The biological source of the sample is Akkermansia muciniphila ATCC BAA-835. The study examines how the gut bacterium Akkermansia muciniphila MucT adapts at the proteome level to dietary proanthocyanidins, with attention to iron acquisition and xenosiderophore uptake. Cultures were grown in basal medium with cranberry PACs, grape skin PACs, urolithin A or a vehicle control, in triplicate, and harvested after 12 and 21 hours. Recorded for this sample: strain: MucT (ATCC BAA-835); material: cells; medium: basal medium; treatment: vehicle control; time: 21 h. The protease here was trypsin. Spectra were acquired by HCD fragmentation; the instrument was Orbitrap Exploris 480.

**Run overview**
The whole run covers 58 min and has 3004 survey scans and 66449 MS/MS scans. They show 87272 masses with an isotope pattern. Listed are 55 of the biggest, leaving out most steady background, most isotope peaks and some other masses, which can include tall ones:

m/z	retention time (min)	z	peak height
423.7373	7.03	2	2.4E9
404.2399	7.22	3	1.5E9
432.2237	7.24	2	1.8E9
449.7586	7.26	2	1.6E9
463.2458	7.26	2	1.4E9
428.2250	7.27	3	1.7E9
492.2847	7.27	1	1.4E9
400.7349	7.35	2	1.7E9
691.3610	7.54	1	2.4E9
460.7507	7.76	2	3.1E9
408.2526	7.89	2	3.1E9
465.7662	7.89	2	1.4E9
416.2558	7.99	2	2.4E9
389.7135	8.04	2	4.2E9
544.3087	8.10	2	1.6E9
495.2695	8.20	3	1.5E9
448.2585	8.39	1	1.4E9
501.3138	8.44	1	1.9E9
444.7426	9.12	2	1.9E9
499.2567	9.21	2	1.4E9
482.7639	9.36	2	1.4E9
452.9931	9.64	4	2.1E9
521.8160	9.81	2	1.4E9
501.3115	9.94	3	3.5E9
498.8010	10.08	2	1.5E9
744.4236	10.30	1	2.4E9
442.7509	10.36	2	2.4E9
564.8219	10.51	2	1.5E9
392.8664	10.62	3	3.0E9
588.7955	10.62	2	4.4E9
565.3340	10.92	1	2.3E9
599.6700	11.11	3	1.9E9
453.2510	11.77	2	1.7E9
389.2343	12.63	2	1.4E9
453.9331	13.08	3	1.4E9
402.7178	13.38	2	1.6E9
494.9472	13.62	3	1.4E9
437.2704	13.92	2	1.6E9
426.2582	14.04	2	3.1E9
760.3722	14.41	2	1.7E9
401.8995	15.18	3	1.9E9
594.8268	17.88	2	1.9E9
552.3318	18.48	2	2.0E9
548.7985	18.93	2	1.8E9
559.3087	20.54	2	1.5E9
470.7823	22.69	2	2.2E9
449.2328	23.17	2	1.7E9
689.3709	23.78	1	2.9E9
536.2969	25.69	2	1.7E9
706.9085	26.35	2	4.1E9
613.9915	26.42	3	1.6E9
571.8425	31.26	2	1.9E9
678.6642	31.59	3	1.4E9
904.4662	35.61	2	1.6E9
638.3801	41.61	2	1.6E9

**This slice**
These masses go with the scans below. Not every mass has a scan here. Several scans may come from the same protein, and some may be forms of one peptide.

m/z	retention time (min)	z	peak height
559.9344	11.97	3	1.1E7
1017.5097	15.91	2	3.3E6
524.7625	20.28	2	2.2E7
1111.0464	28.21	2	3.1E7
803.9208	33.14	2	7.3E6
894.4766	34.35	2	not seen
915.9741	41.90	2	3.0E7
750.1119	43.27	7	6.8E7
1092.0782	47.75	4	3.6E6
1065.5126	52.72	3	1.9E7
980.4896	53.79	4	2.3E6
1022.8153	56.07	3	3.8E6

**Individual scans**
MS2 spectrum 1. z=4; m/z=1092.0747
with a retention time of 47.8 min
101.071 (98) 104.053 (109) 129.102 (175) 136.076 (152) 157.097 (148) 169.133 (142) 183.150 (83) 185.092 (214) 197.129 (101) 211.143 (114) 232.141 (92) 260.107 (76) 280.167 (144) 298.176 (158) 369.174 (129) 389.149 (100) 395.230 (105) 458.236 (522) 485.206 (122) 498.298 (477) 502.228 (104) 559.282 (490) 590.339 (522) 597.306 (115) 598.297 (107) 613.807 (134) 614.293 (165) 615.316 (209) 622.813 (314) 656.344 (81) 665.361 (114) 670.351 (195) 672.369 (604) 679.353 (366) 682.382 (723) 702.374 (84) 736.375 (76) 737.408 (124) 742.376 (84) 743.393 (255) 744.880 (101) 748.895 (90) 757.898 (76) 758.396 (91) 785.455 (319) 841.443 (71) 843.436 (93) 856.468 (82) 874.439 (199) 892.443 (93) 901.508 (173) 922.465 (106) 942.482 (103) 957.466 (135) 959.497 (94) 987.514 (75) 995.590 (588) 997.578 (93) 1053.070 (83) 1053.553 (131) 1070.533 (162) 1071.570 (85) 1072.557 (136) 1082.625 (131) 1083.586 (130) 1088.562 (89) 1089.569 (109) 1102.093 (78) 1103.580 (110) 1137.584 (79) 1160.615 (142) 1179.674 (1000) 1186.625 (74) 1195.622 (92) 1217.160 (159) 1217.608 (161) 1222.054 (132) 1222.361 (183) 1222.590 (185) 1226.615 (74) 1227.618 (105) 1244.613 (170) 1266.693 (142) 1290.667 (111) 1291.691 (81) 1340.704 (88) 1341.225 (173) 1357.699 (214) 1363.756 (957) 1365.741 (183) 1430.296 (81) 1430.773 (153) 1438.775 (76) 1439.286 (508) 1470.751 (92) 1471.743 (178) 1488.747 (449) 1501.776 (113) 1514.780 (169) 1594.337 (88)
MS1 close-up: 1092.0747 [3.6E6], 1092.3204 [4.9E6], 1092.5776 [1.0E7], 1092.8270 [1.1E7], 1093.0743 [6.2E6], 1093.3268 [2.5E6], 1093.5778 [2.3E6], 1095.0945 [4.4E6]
Call: QMELLKSELGDLMPVTFLNTKPEGTTQPSPSPLILTPEGR
Assignment confidence: 99%
Close rivals: none
Protein: VWFA domain-containing protein (Amuc_0136, B2ULT6)
Ions assigned: y11 at 1179.674 | y13 at 1363.756 | y13++ at 682.382 | y6 at 672.369 | y9 at 995.590 | y11++ at 590.339 | y4 at 458.236 | y27++ at 1439.286 | y5 at 559.282 | y9++ at 498.298 | b13 at 1488.747 | b12++ at 679.353 | y7 at 785.455 | b11++ at 622.813 | int PS at 185.092 | b12 at 1357.699 | b5 at 615.316 | b12-H2O++ at 670.351 | b13-NH3 at 1471.743 | y25++ at 1341.225 | b11 at 1244.613 | b11-NH3++ at 614.293 | y23++ at 1217.160 | int PVT at 298.176 | y27-NH3++ at 1430.773 | int PS-CO at 157.097 | int PVT-H2O at 280.167 | y12 at 1266.693 | int PV-CO at 169.133 | y22++ at 1160.615 | b9 at 1072.557 | b11-H2O++ at 613.807 | y10 at 1082.625 | int PSPS at 369.174 | y14-H2O++ at 737.408 | b4-NH3 at 485.206 | b5-H2O at 597.306 | int PL at 211.143 | b27++ at 1501.776 | y24++ at 1290.667 | y21++ at 1103.580 | Imm-M at 104.053 | b5-NH3 at 598.297 | b11-H2O isotope at 1227.618 | int PSPL at 395.230 | b4 at 502.228 | int PV at 197.129 | b13++ at 744.880 | b3 at 389.149 | a1 at 101.071 | b8 at 959.497 | b13-H2O at 1470.751 | y2 at 232.141 | b19-H2O++ at 1071.570 | y20+++ at 702.374 | int PL-CO at 183.150 | y20++ at 1053.070 | b2 at 260.107 | b13-NH3++ at 736.375 | b21-NH3++ at 1186.625 | b11-H2O at 1226.615

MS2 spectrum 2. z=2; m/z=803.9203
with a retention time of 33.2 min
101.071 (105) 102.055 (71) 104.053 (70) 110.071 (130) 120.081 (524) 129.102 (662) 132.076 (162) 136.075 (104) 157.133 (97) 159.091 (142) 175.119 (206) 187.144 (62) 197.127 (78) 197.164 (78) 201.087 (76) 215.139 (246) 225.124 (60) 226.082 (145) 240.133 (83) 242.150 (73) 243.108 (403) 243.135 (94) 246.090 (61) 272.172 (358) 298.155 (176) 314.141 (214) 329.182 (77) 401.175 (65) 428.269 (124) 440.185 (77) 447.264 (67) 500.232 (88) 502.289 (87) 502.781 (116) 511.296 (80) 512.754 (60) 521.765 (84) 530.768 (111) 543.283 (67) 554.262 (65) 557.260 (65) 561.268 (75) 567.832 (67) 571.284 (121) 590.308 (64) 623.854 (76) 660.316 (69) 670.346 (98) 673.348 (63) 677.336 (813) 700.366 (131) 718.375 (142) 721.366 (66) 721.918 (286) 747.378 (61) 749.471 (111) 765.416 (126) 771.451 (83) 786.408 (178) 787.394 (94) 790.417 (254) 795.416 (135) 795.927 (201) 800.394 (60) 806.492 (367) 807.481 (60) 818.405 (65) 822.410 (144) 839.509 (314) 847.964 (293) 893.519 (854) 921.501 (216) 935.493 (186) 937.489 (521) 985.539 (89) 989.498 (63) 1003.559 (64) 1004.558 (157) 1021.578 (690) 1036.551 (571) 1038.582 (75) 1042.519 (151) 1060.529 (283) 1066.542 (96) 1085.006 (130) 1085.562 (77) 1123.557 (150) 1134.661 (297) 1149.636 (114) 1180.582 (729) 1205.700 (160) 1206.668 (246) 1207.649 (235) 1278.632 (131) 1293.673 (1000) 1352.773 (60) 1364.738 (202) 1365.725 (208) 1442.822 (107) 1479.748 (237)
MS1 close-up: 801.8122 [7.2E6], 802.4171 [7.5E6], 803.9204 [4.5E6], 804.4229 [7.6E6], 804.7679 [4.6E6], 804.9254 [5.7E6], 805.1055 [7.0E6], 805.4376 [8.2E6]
Call: NQASGIVFLPGYQGR
Assignment confidence: 99%
Close rivals: none
Protein: VWFA domain-containing protein (Amuc_0136, B2ULT6)
Ions assigned: y12 at 1293.673 | y6 at 677.336 | y9 at 1036.551 | Imm-F at 120.081 | y8 at 937.489 | b2 at 243.108 | y7 at 790.417 | y11 at 1206.668 | b3 at 314.141 | y1 at 175.119 | y13 at 1364.738 | b2-NH3 at 226.082 | p-NH3++ at 795.416 | b6 at 571.284 | y10 at 1149.636 | Imm-Q at 101.071 | Imm-Y at 136.075 | b7 at 670.346 | b5-H2O at 440.185 | int ASGI at 329.182 | y6-NH3 at 660.316 | a6 at 543.283 | b6-NH3 at 554.262 | b4 at 401.175 | b8-NH3 at 800.394
Probable co-eluting peptide: ELAEKFPSSAFALQSGGYLLRK/3 at m/z 804.77, with b2 at 243.135 | b6 at 718.375 | y8 at 893.519 | y9 at 1021.578 | b10 at 1060.529 | y10 at 1134.661 | y11 at 1205.700 | b12 at 1278.632

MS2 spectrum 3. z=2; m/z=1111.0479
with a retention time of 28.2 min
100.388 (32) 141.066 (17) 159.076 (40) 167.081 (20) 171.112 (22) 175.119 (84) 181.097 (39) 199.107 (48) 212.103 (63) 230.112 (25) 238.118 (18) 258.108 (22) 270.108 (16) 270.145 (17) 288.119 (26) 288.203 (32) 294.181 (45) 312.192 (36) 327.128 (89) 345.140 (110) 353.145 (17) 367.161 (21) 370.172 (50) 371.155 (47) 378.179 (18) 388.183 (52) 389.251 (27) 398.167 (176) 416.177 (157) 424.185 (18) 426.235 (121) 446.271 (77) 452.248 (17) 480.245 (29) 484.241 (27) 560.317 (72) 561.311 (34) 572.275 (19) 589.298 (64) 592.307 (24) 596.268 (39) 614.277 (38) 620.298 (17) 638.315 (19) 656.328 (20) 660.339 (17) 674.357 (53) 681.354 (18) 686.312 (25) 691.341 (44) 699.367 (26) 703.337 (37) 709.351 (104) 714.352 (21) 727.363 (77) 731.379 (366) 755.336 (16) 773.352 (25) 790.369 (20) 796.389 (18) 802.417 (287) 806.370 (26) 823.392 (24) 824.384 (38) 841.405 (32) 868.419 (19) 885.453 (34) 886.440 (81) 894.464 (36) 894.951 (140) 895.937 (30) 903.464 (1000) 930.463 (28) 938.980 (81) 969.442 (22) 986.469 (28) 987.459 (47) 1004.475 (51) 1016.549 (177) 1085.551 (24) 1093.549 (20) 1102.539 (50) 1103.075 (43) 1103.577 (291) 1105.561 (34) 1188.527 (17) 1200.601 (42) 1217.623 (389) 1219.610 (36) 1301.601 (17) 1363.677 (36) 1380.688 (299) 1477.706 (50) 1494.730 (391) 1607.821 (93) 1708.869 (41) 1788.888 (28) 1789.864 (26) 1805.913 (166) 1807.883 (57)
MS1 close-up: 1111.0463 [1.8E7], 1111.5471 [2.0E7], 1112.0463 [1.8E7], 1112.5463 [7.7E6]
Call: GTADAPTLNYNSITAGNNGTLR
Assignment confidence: 99%
Close rivals: none
Protein: Outer membrane autotransporter barrel domain protein (Amuc_1039, B2UQY0)
Ions assigned: y9 at 903.464 | y14 at 1494.730 | y12 at 1217.623 | y7 at 731.379 | y13 at 1380.688 | y11 at 1103.577 | y8 at 802.417 | y10 at 1016.549 | b5-H2O at 398.167 | y17 at 1805.913 | b5 at 416.177 | y17-NH3++ at 894.951 | int PTLN at 426.235 | b4 at 345.140 | b8-H2O at 709.351 | y15 at 1607.821 | b4-H2O at 327.128 | y1 at 175.119 | y9-NH3 at 886.440 | y18++ at 938.980 | b8 at 727.363 | y4 at 446.271 | y5 at 560.317 | int PTLNY at 589.298 | b3-H2O at 212.103 | y6 at 674.357 | a5 at 388.183 | b10 at 1004.475 | p-NH3++ at 1102.539 | y14-NH3 at 1477.706 | int PT at 199.107 | int PTL-H2O at 294.181 | y12-NH3 at 1200.601 | y16 at 1708.869 | b2 at 159.076 | int PT-H2O at 181.097 | b7-H2O at 596.268 | b9-NH3 at 824.384 | b7 at 614.277 | int PTLNYN at 703.337 | y17-H2O++ at 894.464 | int PTL at 312.192 | y9-H2O at 885.453 | b9 at 841.405 | y2 at 288.203 | y17-NH3 at 1788.888 | y18-NH3++ at 930.463 | y3 at 389.251 | int TAD at 288.119 | a8 at 699.367 | b3 at 230.112 | b9-H2O at 823.392 | int ADA at 258.108 | int PT-CO at 171.112 | y7-NH3 at 714.352 | b2-H2O at 141.066 | b12-NH3 at 1188.527 | int APT at 270.145 | b13-NH3 at 1301.601 | int TAD-H2O at 270.108

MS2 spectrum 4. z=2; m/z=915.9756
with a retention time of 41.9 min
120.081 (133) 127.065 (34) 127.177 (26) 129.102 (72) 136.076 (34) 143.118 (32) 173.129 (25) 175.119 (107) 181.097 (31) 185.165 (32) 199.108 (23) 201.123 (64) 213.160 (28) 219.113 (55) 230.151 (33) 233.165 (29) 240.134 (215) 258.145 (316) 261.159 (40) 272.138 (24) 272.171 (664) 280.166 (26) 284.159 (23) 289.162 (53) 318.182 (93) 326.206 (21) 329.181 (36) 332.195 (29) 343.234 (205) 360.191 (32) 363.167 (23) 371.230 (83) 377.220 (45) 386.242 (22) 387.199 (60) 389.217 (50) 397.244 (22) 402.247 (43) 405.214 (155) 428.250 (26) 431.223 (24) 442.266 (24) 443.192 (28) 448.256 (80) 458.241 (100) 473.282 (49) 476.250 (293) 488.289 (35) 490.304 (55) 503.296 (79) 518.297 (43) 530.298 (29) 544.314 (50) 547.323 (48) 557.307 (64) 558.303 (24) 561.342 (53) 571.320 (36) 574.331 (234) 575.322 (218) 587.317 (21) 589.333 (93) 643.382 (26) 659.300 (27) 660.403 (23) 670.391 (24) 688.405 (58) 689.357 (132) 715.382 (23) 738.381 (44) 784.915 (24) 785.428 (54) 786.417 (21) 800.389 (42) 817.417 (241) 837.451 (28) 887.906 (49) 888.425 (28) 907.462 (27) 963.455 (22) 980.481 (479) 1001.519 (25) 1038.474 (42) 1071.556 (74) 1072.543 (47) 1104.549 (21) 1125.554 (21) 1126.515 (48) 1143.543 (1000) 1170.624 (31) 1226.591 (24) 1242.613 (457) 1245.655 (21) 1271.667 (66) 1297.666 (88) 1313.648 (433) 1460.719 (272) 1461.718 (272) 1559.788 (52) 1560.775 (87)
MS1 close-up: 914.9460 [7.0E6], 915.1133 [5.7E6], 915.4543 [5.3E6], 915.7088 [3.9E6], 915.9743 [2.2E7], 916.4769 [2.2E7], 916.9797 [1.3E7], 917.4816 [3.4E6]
Call: ISGLFAVYYQDATLNR
Assignment confidence: 99%
Close rivals: none
Protein: Outer membrane autotransporter barrel domain protein (Amuc_1039, B2UQY0)
Ions assigned: y9 at 1143.543 | y8 at 980.481 | y10 at 1242.613 | y11 at 1313.648 | b3 at 258.145 | y12 at 1460.719 | y12 isotope at 1461.718 | y7 at 817.417 | y5 at 574.331 | b3-H2O at 240.134 | a4 at 343.234 | int SGLF at 405.214 | Imm-F at 120.081 | y6 at 689.357 | y1 at 175.119 | int GLF at 318.182 | b6 at 589.333 | b4 at 371.230 | y4 at 503.296 | b2 at 201.123 | y5-NH3 at 557.307 | b7 at 688.405 | a5 at 490.304 | int FA at 219.113 | y2 at 289.162 | a6 at 561.342 | int GLFA at 389.217 | y9-NH3 at 1126.515 | y3 at 402.247 | b5 at 518.297 | y7-NH3 at 800.389 | int LF at 261.159 | b6-H2O at 571.320 | int TLN at 329.181 | Imm-Y at 136.076 | a3 at 230.151 | int LFA at 332.195 | int LF-CO at 233.165 | p-NH3++ at 907.462 | a2 at 173.129 | y2-NH3 at 272.138 | b7-H2O at 670.391 | y8-NH3 at 963.455 | b10-NH3 at 1125.554
Probable co-eluting peptide: FDPTVTVSFHLTVDPR/2 at m/z 915.97, with y2 at 272.171 | y3 at 387.199 | y5 at 587.317 | y9 at 1071.556 | y10 at 1170.624 | y11 at 1271.667

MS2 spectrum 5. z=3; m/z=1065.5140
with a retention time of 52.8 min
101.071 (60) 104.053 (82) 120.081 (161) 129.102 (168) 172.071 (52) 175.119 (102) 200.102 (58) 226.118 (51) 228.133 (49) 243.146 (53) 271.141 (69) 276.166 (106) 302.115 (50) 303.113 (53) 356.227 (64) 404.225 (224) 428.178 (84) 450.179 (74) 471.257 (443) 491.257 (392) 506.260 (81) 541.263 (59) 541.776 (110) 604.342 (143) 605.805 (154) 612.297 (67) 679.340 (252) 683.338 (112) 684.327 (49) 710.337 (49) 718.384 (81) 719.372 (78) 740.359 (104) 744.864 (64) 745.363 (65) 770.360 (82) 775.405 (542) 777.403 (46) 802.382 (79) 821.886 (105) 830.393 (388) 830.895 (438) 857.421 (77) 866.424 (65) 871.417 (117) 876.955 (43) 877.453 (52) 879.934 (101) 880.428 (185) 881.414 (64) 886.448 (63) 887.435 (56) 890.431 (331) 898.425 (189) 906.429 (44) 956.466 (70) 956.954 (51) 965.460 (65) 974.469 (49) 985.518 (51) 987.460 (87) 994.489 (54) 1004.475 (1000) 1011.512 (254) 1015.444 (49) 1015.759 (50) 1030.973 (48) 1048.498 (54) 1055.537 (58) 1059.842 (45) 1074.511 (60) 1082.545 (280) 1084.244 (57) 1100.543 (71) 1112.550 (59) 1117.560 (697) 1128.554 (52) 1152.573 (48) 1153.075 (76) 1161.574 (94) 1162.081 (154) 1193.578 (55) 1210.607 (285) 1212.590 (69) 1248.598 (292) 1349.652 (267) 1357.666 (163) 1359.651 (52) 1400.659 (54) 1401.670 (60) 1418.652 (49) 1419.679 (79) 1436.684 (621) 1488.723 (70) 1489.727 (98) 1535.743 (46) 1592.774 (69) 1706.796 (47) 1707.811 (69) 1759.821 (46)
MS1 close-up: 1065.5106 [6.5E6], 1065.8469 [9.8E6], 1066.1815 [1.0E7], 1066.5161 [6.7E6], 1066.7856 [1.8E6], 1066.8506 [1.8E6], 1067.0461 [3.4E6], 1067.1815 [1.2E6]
Call: KNLDPDSQLAQFMNGVSTMINDGNLSGATR
Assignment confidence: 99%
Close rivals: none
Protein: Outer membrane autotransporter barrel domain protein (Amuc_1039, B2UQY0)
Ions assigned: y10 at 1004.475 | y11 at 1117.560 | y14 at 1436.684 | y8 at 775.405 | b4 at 471.257 | b15++ isotope at 830.895 | y5 at 491.257 | b15++ at 830.393 | y9 at 890.431 | y12 at 1248.598 | b11 at 1210.607 | b10 at 1082.545 | y13 at 1349.652 | b9 at 1011.512 | b12++ at 679.340 | y4 at 404.225 | b8 at 898.425 | b16++ isotope at 880.428 | b12 at 1357.666 | Imm-F at 120.081 | b11++ at 605.805 | y6 at 604.342 | b16-NH3++ at 871.417 | b6 at 683.338 | b10++ at 541.776 | y2 at 276.166 | b15-NH3++ at 821.886 | y1 at 175.119 | b16++ at 879.934 | b13 isotope at 1489.727 | y10-NH3 at 987.460 | int PDSQ at 428.178 | b7 at 770.360 | Imm-M at 104.053 | b9++ at 506.260 | y7 at 718.384 | int FMNG at 450.179 | y11-NH3 at 1100.543 | b13 at 1488.723 | y16 at 1592.774 | int NGV at 271.141 | y17 isotope at 1707.811 | int PDSQLA at 612.297 | b18-NH3++ at 965.460 | b13++ isotope at 745.363 | b3 at 356.227 | b13++ at 744.864 | Imm-Q at 101.071 | int PDSQL at 541.263 | int AQ at 200.102 | b11-NH3 at 1193.578 | b9-NH3 at 994.489 | b2 at 243.146 | int MNG at 303.113 | int NG at 172.071 | b2-NH3 at 226.118 | int NL at 228.133 | y14-H2O at 1418.652 | y14-NH3++ at 710.337 | b19-NH3++ at 1030.973 | y17 at 1706.796 | y15 at 1535.743 | p-NH3+++ at 1059.842

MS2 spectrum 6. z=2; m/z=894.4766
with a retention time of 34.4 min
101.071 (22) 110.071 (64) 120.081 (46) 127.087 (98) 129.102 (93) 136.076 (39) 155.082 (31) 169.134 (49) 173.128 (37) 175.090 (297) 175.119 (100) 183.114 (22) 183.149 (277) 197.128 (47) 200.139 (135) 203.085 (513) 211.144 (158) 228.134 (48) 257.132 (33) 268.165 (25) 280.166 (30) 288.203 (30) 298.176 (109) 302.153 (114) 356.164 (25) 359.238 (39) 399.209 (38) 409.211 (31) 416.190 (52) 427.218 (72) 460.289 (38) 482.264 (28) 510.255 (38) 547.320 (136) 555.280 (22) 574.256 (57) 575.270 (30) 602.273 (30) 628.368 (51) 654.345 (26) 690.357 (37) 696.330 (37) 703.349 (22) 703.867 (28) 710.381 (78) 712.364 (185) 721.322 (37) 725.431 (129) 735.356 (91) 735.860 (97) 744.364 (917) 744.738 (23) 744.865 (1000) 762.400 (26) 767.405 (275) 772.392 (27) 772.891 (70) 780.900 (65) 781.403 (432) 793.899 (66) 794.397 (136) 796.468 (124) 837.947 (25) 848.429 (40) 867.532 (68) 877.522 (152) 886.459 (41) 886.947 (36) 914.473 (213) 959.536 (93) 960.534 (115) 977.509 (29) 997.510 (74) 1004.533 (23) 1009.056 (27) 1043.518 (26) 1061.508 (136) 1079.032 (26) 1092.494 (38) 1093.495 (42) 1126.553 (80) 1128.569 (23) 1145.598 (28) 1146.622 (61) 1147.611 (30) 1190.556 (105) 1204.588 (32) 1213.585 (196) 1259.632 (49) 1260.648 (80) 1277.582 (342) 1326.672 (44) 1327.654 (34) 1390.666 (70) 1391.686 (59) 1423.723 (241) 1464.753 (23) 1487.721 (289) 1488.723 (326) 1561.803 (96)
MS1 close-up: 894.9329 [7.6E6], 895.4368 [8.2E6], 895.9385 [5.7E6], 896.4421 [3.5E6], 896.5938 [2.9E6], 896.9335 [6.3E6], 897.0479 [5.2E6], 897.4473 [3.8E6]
Call: NLPGFNWYAPVERPK
Assignment confidence: 75%
Close rivals: none
Protein: VWFA domain-containing protein (Amuc_0136, B2ULT6), if the peptide is right
Ions assigned: a2 at 200.139 | y6 at 725.431 | y7 at 796.468 | y1-H2O at 129.102 | y8 at 959.536 | b13++ at 772.891 | y13++ at 780.900 | y5 at 628.368 | b11 at 1259.632 | b2 at 228.134 | Imm-F at 120.081 | Imm-Y at 136.076 | y11++ at 703.867 | y9 at 1145.598 | y13-NH3++ at 772.392 | y9-NH3 at 1128.569

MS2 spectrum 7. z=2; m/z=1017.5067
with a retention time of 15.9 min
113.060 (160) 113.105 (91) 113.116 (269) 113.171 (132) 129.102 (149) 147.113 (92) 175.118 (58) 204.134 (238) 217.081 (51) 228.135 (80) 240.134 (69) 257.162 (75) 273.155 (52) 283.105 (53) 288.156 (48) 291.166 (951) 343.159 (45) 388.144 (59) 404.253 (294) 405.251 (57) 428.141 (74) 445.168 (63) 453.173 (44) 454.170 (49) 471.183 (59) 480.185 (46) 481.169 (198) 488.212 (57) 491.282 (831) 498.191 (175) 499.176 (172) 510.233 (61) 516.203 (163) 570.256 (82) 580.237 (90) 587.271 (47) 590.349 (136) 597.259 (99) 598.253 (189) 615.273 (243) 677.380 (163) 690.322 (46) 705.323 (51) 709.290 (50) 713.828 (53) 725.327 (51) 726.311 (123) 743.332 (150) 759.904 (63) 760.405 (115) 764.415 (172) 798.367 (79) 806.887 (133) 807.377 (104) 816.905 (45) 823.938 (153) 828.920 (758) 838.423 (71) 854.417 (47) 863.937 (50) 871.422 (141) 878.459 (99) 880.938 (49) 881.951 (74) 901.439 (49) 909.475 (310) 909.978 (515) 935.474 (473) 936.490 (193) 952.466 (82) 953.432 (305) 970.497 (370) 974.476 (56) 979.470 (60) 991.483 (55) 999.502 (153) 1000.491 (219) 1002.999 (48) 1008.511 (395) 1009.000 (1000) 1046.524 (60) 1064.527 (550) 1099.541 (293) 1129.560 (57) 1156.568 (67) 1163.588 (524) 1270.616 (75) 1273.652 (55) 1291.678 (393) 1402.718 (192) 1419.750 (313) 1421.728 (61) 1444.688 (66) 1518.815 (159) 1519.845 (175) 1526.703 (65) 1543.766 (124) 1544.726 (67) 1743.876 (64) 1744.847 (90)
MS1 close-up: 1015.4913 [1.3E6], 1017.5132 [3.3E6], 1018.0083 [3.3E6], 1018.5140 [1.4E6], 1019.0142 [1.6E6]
Call: SEGNGAVQKVEGNSSVSISGK
Assignment confidence: 99%
Close rivals: none
Protein: Outer membrane autotransporter barrel domain protein (Amuc_1039, B2UQY0)
Ions assigned: p-NH3++ at 1009.000 | y3 at 291.166 | y5 at 491.282 | y11 at 1064.527 | y12 at 1163.588 | y19++ isotope at 909.978 | y10 at 935.474 | p-H2O++ at 1008.511 | y13 at 1291.678 | b10 at 970.497 | y14 at 1419.750 | y19++ at 909.475 | y4 at 404.253 | b11 at 1099.541 | b7 at 615.273 | y2 at 204.134 | y14-NH3 at 1402.718 | b7-NH3 at 598.253 | b6-H2O at 498.191 | b6-NH3 at 499.176 | y8 at 764.415 | y7 at 677.380 | b6 at 516.203 | y15 at 1518.815 | y17++ at 823.938 | b8 at 743.332 | y1-H2O at 129.102 | b9 at 871.422 | y6 at 590.349 | b17-H2O++ at 806.887 | b8-NH3 at 726.311 | y15++ isotope at 760.405 | b17-NH3++ at 807.377 | b7-H2O at 597.259 | y9 at 878.459 | y1 at 147.113 | b10-H2O at 952.466 | int VQ at 228.135 | b13 at 1270.616 | int QK at 257.162 | b5-NH3 at 428.141 | b12 at 1156.568 | b15 at 1444.688 | b16-NH3 at 1526.703 | b18 at 1743.876 | b5 at 445.168 | y15++ at 759.904 | y11-H2O at 1046.524 | b4 at 388.144 | a6 at 488.212 | y13-H2O at 1273.652 | b15-H2O++ at 713.828 | y3-H2O at 273.155 | b8-H2O at 725.327 | b2 at 217.081 | int SIS at 288.156 | b9-NH3 at 854.417

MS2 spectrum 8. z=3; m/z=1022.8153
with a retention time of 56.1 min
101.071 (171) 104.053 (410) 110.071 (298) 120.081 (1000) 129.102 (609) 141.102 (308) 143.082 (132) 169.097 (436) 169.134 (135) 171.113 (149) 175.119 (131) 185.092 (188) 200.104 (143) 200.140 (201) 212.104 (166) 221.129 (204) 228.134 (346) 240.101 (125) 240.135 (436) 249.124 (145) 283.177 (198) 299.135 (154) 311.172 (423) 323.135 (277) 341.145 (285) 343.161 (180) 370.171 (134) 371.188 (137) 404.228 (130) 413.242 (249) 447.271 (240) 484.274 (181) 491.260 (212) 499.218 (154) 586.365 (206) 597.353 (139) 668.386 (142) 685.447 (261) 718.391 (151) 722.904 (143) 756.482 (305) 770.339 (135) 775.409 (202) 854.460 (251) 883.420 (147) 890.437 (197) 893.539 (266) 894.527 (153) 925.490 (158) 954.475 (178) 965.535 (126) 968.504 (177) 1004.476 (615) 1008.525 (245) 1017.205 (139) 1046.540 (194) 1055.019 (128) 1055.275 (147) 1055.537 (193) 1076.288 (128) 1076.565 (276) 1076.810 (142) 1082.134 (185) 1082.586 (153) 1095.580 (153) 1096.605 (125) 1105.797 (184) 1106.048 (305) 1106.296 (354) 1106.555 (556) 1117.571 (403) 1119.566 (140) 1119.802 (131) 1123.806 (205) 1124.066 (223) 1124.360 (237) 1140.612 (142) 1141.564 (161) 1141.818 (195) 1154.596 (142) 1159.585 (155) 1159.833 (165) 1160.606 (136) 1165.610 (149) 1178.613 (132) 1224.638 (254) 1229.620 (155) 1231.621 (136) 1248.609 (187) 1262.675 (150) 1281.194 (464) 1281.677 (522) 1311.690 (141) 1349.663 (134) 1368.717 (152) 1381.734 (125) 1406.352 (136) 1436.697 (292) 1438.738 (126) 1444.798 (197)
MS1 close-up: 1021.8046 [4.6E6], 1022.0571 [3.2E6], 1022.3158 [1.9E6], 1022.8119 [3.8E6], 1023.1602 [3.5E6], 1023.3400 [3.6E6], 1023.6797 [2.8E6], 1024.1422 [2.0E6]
Relative to scan 5, this peptide measures about 128.10 Da lighter. Shared peaks include scan 5's y7, y8, y9, y10, y11, y12, y13 and y14. Moved by the same mass: that scan's b3 to 228.134 (b2 here), b4 to 343.161 (b3 here), b8 to 770.339 (b7 here), b9 to 883.420 (b8 here).
Call: NLDPDSQLAQFMNGVSTMINDGNLSGATR
Assignment confidence: 99%
Close rivals: none
Protein: Outer membrane autotransporter barrel domain protein (Amuc_1039, B2UQY0)
Ions assigned: Imm-F at 120.081 | y10 at 1004.476 | Imm-M at 104.053 | y11 at 1117.571 | b2 at 228.134 | y14 at 1436.697 | y5 at 491.260 | y8 at 775.409 | a2 at 200.140 | y9 at 890.437 | y12 at 1248.609 | b3 at 343.161 | b9 at 954.475 | Imm-Q at 101.071 | y7 at 718.391 | b8 at 883.420 | b7 at 770.339 | y13 at 1349.663 | y1 at 175.119 | y4 at 404.228

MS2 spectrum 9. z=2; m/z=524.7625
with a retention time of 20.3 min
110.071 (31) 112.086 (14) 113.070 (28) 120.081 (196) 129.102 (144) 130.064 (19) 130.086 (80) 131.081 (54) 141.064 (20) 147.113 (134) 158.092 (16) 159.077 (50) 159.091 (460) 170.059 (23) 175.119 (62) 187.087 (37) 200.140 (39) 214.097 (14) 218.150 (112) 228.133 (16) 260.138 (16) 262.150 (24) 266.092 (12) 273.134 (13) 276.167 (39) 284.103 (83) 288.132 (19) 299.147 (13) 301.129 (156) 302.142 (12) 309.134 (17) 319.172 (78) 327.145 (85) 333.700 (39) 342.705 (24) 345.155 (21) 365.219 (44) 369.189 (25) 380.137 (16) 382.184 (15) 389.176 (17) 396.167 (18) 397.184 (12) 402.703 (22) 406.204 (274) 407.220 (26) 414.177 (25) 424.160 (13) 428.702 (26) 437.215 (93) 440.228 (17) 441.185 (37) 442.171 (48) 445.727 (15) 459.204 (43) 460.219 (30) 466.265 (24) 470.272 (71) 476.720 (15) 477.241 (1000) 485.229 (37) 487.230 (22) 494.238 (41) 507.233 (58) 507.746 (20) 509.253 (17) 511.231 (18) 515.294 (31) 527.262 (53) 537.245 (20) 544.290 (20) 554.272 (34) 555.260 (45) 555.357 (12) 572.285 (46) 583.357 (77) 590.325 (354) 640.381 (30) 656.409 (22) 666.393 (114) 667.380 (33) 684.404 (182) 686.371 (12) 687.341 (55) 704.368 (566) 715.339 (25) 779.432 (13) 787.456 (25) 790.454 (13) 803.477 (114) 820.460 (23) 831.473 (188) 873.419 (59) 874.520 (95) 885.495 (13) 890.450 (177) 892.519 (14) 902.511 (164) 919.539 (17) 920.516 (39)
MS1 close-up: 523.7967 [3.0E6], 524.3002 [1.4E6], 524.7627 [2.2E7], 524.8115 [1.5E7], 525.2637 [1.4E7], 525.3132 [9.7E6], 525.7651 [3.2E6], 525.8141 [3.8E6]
Call: GTWNIASGSR
Assignment confidence: 99%
Close rivals: none
Protein: Outer membrane autotransporter barrel domain protein (Amuc_1039, B2UQY0)
Ions assigned: y5 at 477.241 | y7 at 704.368 | Imm-W at 159.091 | y6 at 590.325 | y4 at 406.204 | y8 at 890.450 | int WN at 301.129 | y8-NH3++ at 437.215 | b3-H2O at 327.145 | y3 at 319.172 | y1 at 175.119 | y8-NH3 at 873.419 | y7-NH3 at 687.341 | a2 at 131.081 | b2 at 159.077 | b4-NH3 at 442.171 | b5 at 572.285 | b5-NH3 at 555.260 | b4 at 459.204 | int NI-CO at 200.140 | b4-H2O at 441.185 | b5-H2O at 554.272 | y5-NH3 at 460.219 | y2 at 262.150 | b3 at 345.155 | a5 at 544.290 | b2-H2O at 141.064 | int TW at 288.132 | y4-NH3 at 389.176 | y1-NH3 at 158.092 | int TW-CO at 260.138 | int NI at 228.133 | y8++ at 445.727 | Imm-R-NH3 at 112.086 | int WN-CO at 273.134 | y3-NH3 at 302.142

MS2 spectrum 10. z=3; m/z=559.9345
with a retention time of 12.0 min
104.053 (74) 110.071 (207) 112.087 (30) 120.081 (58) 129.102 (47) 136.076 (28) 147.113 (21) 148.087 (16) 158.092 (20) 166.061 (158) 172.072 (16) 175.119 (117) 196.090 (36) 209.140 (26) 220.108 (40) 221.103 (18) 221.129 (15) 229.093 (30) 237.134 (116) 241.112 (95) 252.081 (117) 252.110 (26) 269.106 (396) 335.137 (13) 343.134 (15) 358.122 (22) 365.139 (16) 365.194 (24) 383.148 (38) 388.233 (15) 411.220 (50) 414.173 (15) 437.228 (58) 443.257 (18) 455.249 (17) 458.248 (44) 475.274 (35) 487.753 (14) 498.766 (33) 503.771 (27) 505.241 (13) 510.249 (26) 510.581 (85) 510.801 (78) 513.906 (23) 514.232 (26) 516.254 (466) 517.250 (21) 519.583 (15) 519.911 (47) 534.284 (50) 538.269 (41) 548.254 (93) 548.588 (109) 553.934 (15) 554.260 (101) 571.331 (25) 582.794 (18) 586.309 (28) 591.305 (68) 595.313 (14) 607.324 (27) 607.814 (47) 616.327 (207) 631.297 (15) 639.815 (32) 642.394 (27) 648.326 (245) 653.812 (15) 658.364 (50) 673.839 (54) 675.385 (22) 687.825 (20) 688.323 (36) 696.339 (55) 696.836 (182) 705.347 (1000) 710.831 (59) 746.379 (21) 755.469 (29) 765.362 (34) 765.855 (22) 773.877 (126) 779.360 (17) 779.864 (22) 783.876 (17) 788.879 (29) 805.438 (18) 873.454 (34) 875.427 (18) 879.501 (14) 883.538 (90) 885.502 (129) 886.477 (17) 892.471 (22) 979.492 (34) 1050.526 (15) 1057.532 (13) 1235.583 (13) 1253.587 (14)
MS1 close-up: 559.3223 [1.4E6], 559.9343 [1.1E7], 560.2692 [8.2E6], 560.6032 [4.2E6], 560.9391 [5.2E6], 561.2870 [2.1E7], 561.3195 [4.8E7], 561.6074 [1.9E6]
Call: MHNNNASSFSISGRR
Assignment confidence: 99%
Close rivals: none
Protein: VWFA domain-containing protein (Amuc_0136, B2ULT6)
Ions assigned: y13++ at 705.347 | y14+++ at 516.254 | b2 at 269.106 | y12++ at 648.326 | Imm-H at 110.071 | y13-NH3++ at 696.836 | y14++ at 773.877 | y1 at 175.119 | p-NH3+++ at 554.260 | a2 at 241.112 | Imm-M at 104.053 | y11++ at 591.305 | Imm-F at 120.081 | y13-H2O++ at 696.339 | y10++ at 534.284 | y6-NH3 at 658.364 | y4-NH3 at 458.248 | b3 at 383.148 | y4 at 475.274 | y9-NH3 at 979.492 | y14-NH3++ at 765.362 | y9++ at 498.766 | y12-NH3++ at 639.815 | int NN at 229.093 | Imm-R-NH3 at 112.087 | int HN at 252.110 | y5-NH3 at 571.331 | y6 at 675.385 | y8-NH3 at 892.471 | y1-NH3 at 158.092 | y11-NH3++ at 582.794 | y7-NH3 at 805.438 | y8++ at 455.249 | b3-H2O at 365.139 | int NNNA at 414.173 | int NNN at 343.134 | p-H2O+++ at 553.934 | y10-NH3 at 1050.526

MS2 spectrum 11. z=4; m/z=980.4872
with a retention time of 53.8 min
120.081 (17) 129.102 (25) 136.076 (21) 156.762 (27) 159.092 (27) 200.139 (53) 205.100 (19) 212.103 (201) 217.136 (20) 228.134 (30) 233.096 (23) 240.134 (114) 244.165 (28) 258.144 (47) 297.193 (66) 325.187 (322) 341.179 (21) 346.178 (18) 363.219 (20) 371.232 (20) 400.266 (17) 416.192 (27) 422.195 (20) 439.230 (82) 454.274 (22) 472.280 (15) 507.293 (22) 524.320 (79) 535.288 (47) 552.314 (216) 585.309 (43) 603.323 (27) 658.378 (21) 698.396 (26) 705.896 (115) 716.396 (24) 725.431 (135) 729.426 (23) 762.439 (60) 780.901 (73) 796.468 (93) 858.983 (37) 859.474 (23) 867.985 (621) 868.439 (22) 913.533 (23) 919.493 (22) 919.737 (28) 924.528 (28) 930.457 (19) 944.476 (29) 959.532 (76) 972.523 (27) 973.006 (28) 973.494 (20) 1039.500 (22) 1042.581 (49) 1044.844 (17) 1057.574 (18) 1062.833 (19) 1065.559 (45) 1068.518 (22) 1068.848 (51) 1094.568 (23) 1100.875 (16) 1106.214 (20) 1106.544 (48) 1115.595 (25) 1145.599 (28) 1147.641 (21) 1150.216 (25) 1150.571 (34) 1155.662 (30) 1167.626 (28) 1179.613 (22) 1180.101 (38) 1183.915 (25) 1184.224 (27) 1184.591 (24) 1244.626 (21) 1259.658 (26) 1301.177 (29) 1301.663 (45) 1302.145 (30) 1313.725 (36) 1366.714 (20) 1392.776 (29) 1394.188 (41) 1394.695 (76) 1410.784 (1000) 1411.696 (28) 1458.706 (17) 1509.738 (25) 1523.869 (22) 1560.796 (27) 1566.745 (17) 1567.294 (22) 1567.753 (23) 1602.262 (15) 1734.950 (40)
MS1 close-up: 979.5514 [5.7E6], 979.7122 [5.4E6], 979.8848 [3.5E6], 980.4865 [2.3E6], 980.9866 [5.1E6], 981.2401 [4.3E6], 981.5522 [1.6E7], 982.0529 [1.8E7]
Call: GSLLTMLADTEGENEEVWRNLPGFNWYAPVERPK
Assignment confidence: 99%
Close rivals: none
Protein: VWFA domain-containing protein (Amuc_0136, B2ULT6)
Ions assigned: int NLP at 325.187 | y6 at 725.431 | b3-H2O at 240.134 | y7 at 796.468 | y23++ isotope at 1394.695 | y8 at 959.532 | y13++ at 780.901 | y27+++ isotope at 1068.848 | y28+++ isotope at 1106.544 | b3 at 258.144 | y17++ at 1065.559 | b6-H2O at 585.309 | y23++ at 1394.188 | y21++ at 1301.177 | y32++++ at 944.476 | y9 at 1145.599 | y2 at 244.165 | y16++ at 972.523 | int PGFN at 416.192 | Imm-W at 159.092 | y13 at 1560.796 | b6 at 603.323 | b7-H2O at 698.396 | y10 at 1259.658 | y1-H2O at 129.102 | b7 at 716.396 | y19++ at 1179.613 | b5-H2O at 454.274 | y27+++ at 1068.518 | Imm-Y at 136.076 | y28+++ at 1106.214 | y6++ at 363.219 | b4 at 371.232 | int LTM at 346.178 | Imm-F at 120.081 | y26++ at 1566.745 | y26+++ at 1044.844 | y24++ at 1458.706 | y3 at 400.266 | y27++ at 1602.262 | b5 at 472.280

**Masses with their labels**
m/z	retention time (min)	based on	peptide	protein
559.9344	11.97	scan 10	MHNNNASSFSISGRR	VWFA domain-containing protein (B2ULT6)
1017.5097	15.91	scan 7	SEGNGAVQKVEGNSSVSISGK	Outer membrane autotransporter barrel domain protein (B2UQY0)
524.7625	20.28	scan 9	GTWNIASGSR	Outer membrane autotransporter barrel domain protein (B2UQY0)
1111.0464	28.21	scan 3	GTADAPTLNYNSITAGNNGTLR	Outer membrane autotransporter barrel domain protein (B2UQY0)
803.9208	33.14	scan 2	NQASGIVFLPGYQGR	VWFA domain-containing protein (B2ULT6)
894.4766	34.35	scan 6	NLPGFNWYAPVERPK (uncertain)	VWFA domain-containing protein (B2ULT6), if the peptide is right
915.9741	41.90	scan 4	ISGLFAVYYQDATLNR	Outer membrane autotransporter barrel domain protein (B2UQY0)
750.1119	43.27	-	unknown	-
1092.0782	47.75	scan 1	QMELLKSELGDLMPVTFLNTKPEGTTQPSPSPLILTPEGR	VWFA domain-containing protein (B2ULT6)
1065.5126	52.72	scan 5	KNLDPDSQLAQFMNGVSTMINDGNLSGATR	Outer membrane autotransporter barrel domain protein (B2UQY0)
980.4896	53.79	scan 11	GSLLTMLADTEGENEEVWRNLPGFNWYAPVERPK	VWFA domain-containing protein (B2ULT6)
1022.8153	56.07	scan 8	NLDPDSQLAQFMNGVSTMINDGNLSGATR	Outer membrane autotransporter barrel domain protein (B2UQY0)

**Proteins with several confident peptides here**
- Scans 1, 2, 10 and 11: 4 peptides of VWFA domain-containing protein (Amuc_0136, B2ULT6). These scans cover residues 288-302 and 394-482 of its 732 residues. Scan 6 may belong here too.
- Scans 3, 4, 5, 7, 8 and 9: 6 peptides of Outer membrane autotransporter barrel domain protein (Amuc_1039, B2UQY0). These scans cover residues 652-672, 891-900, 1333-1354, 1454-1469 and 1507-1536 of its 1865 residues.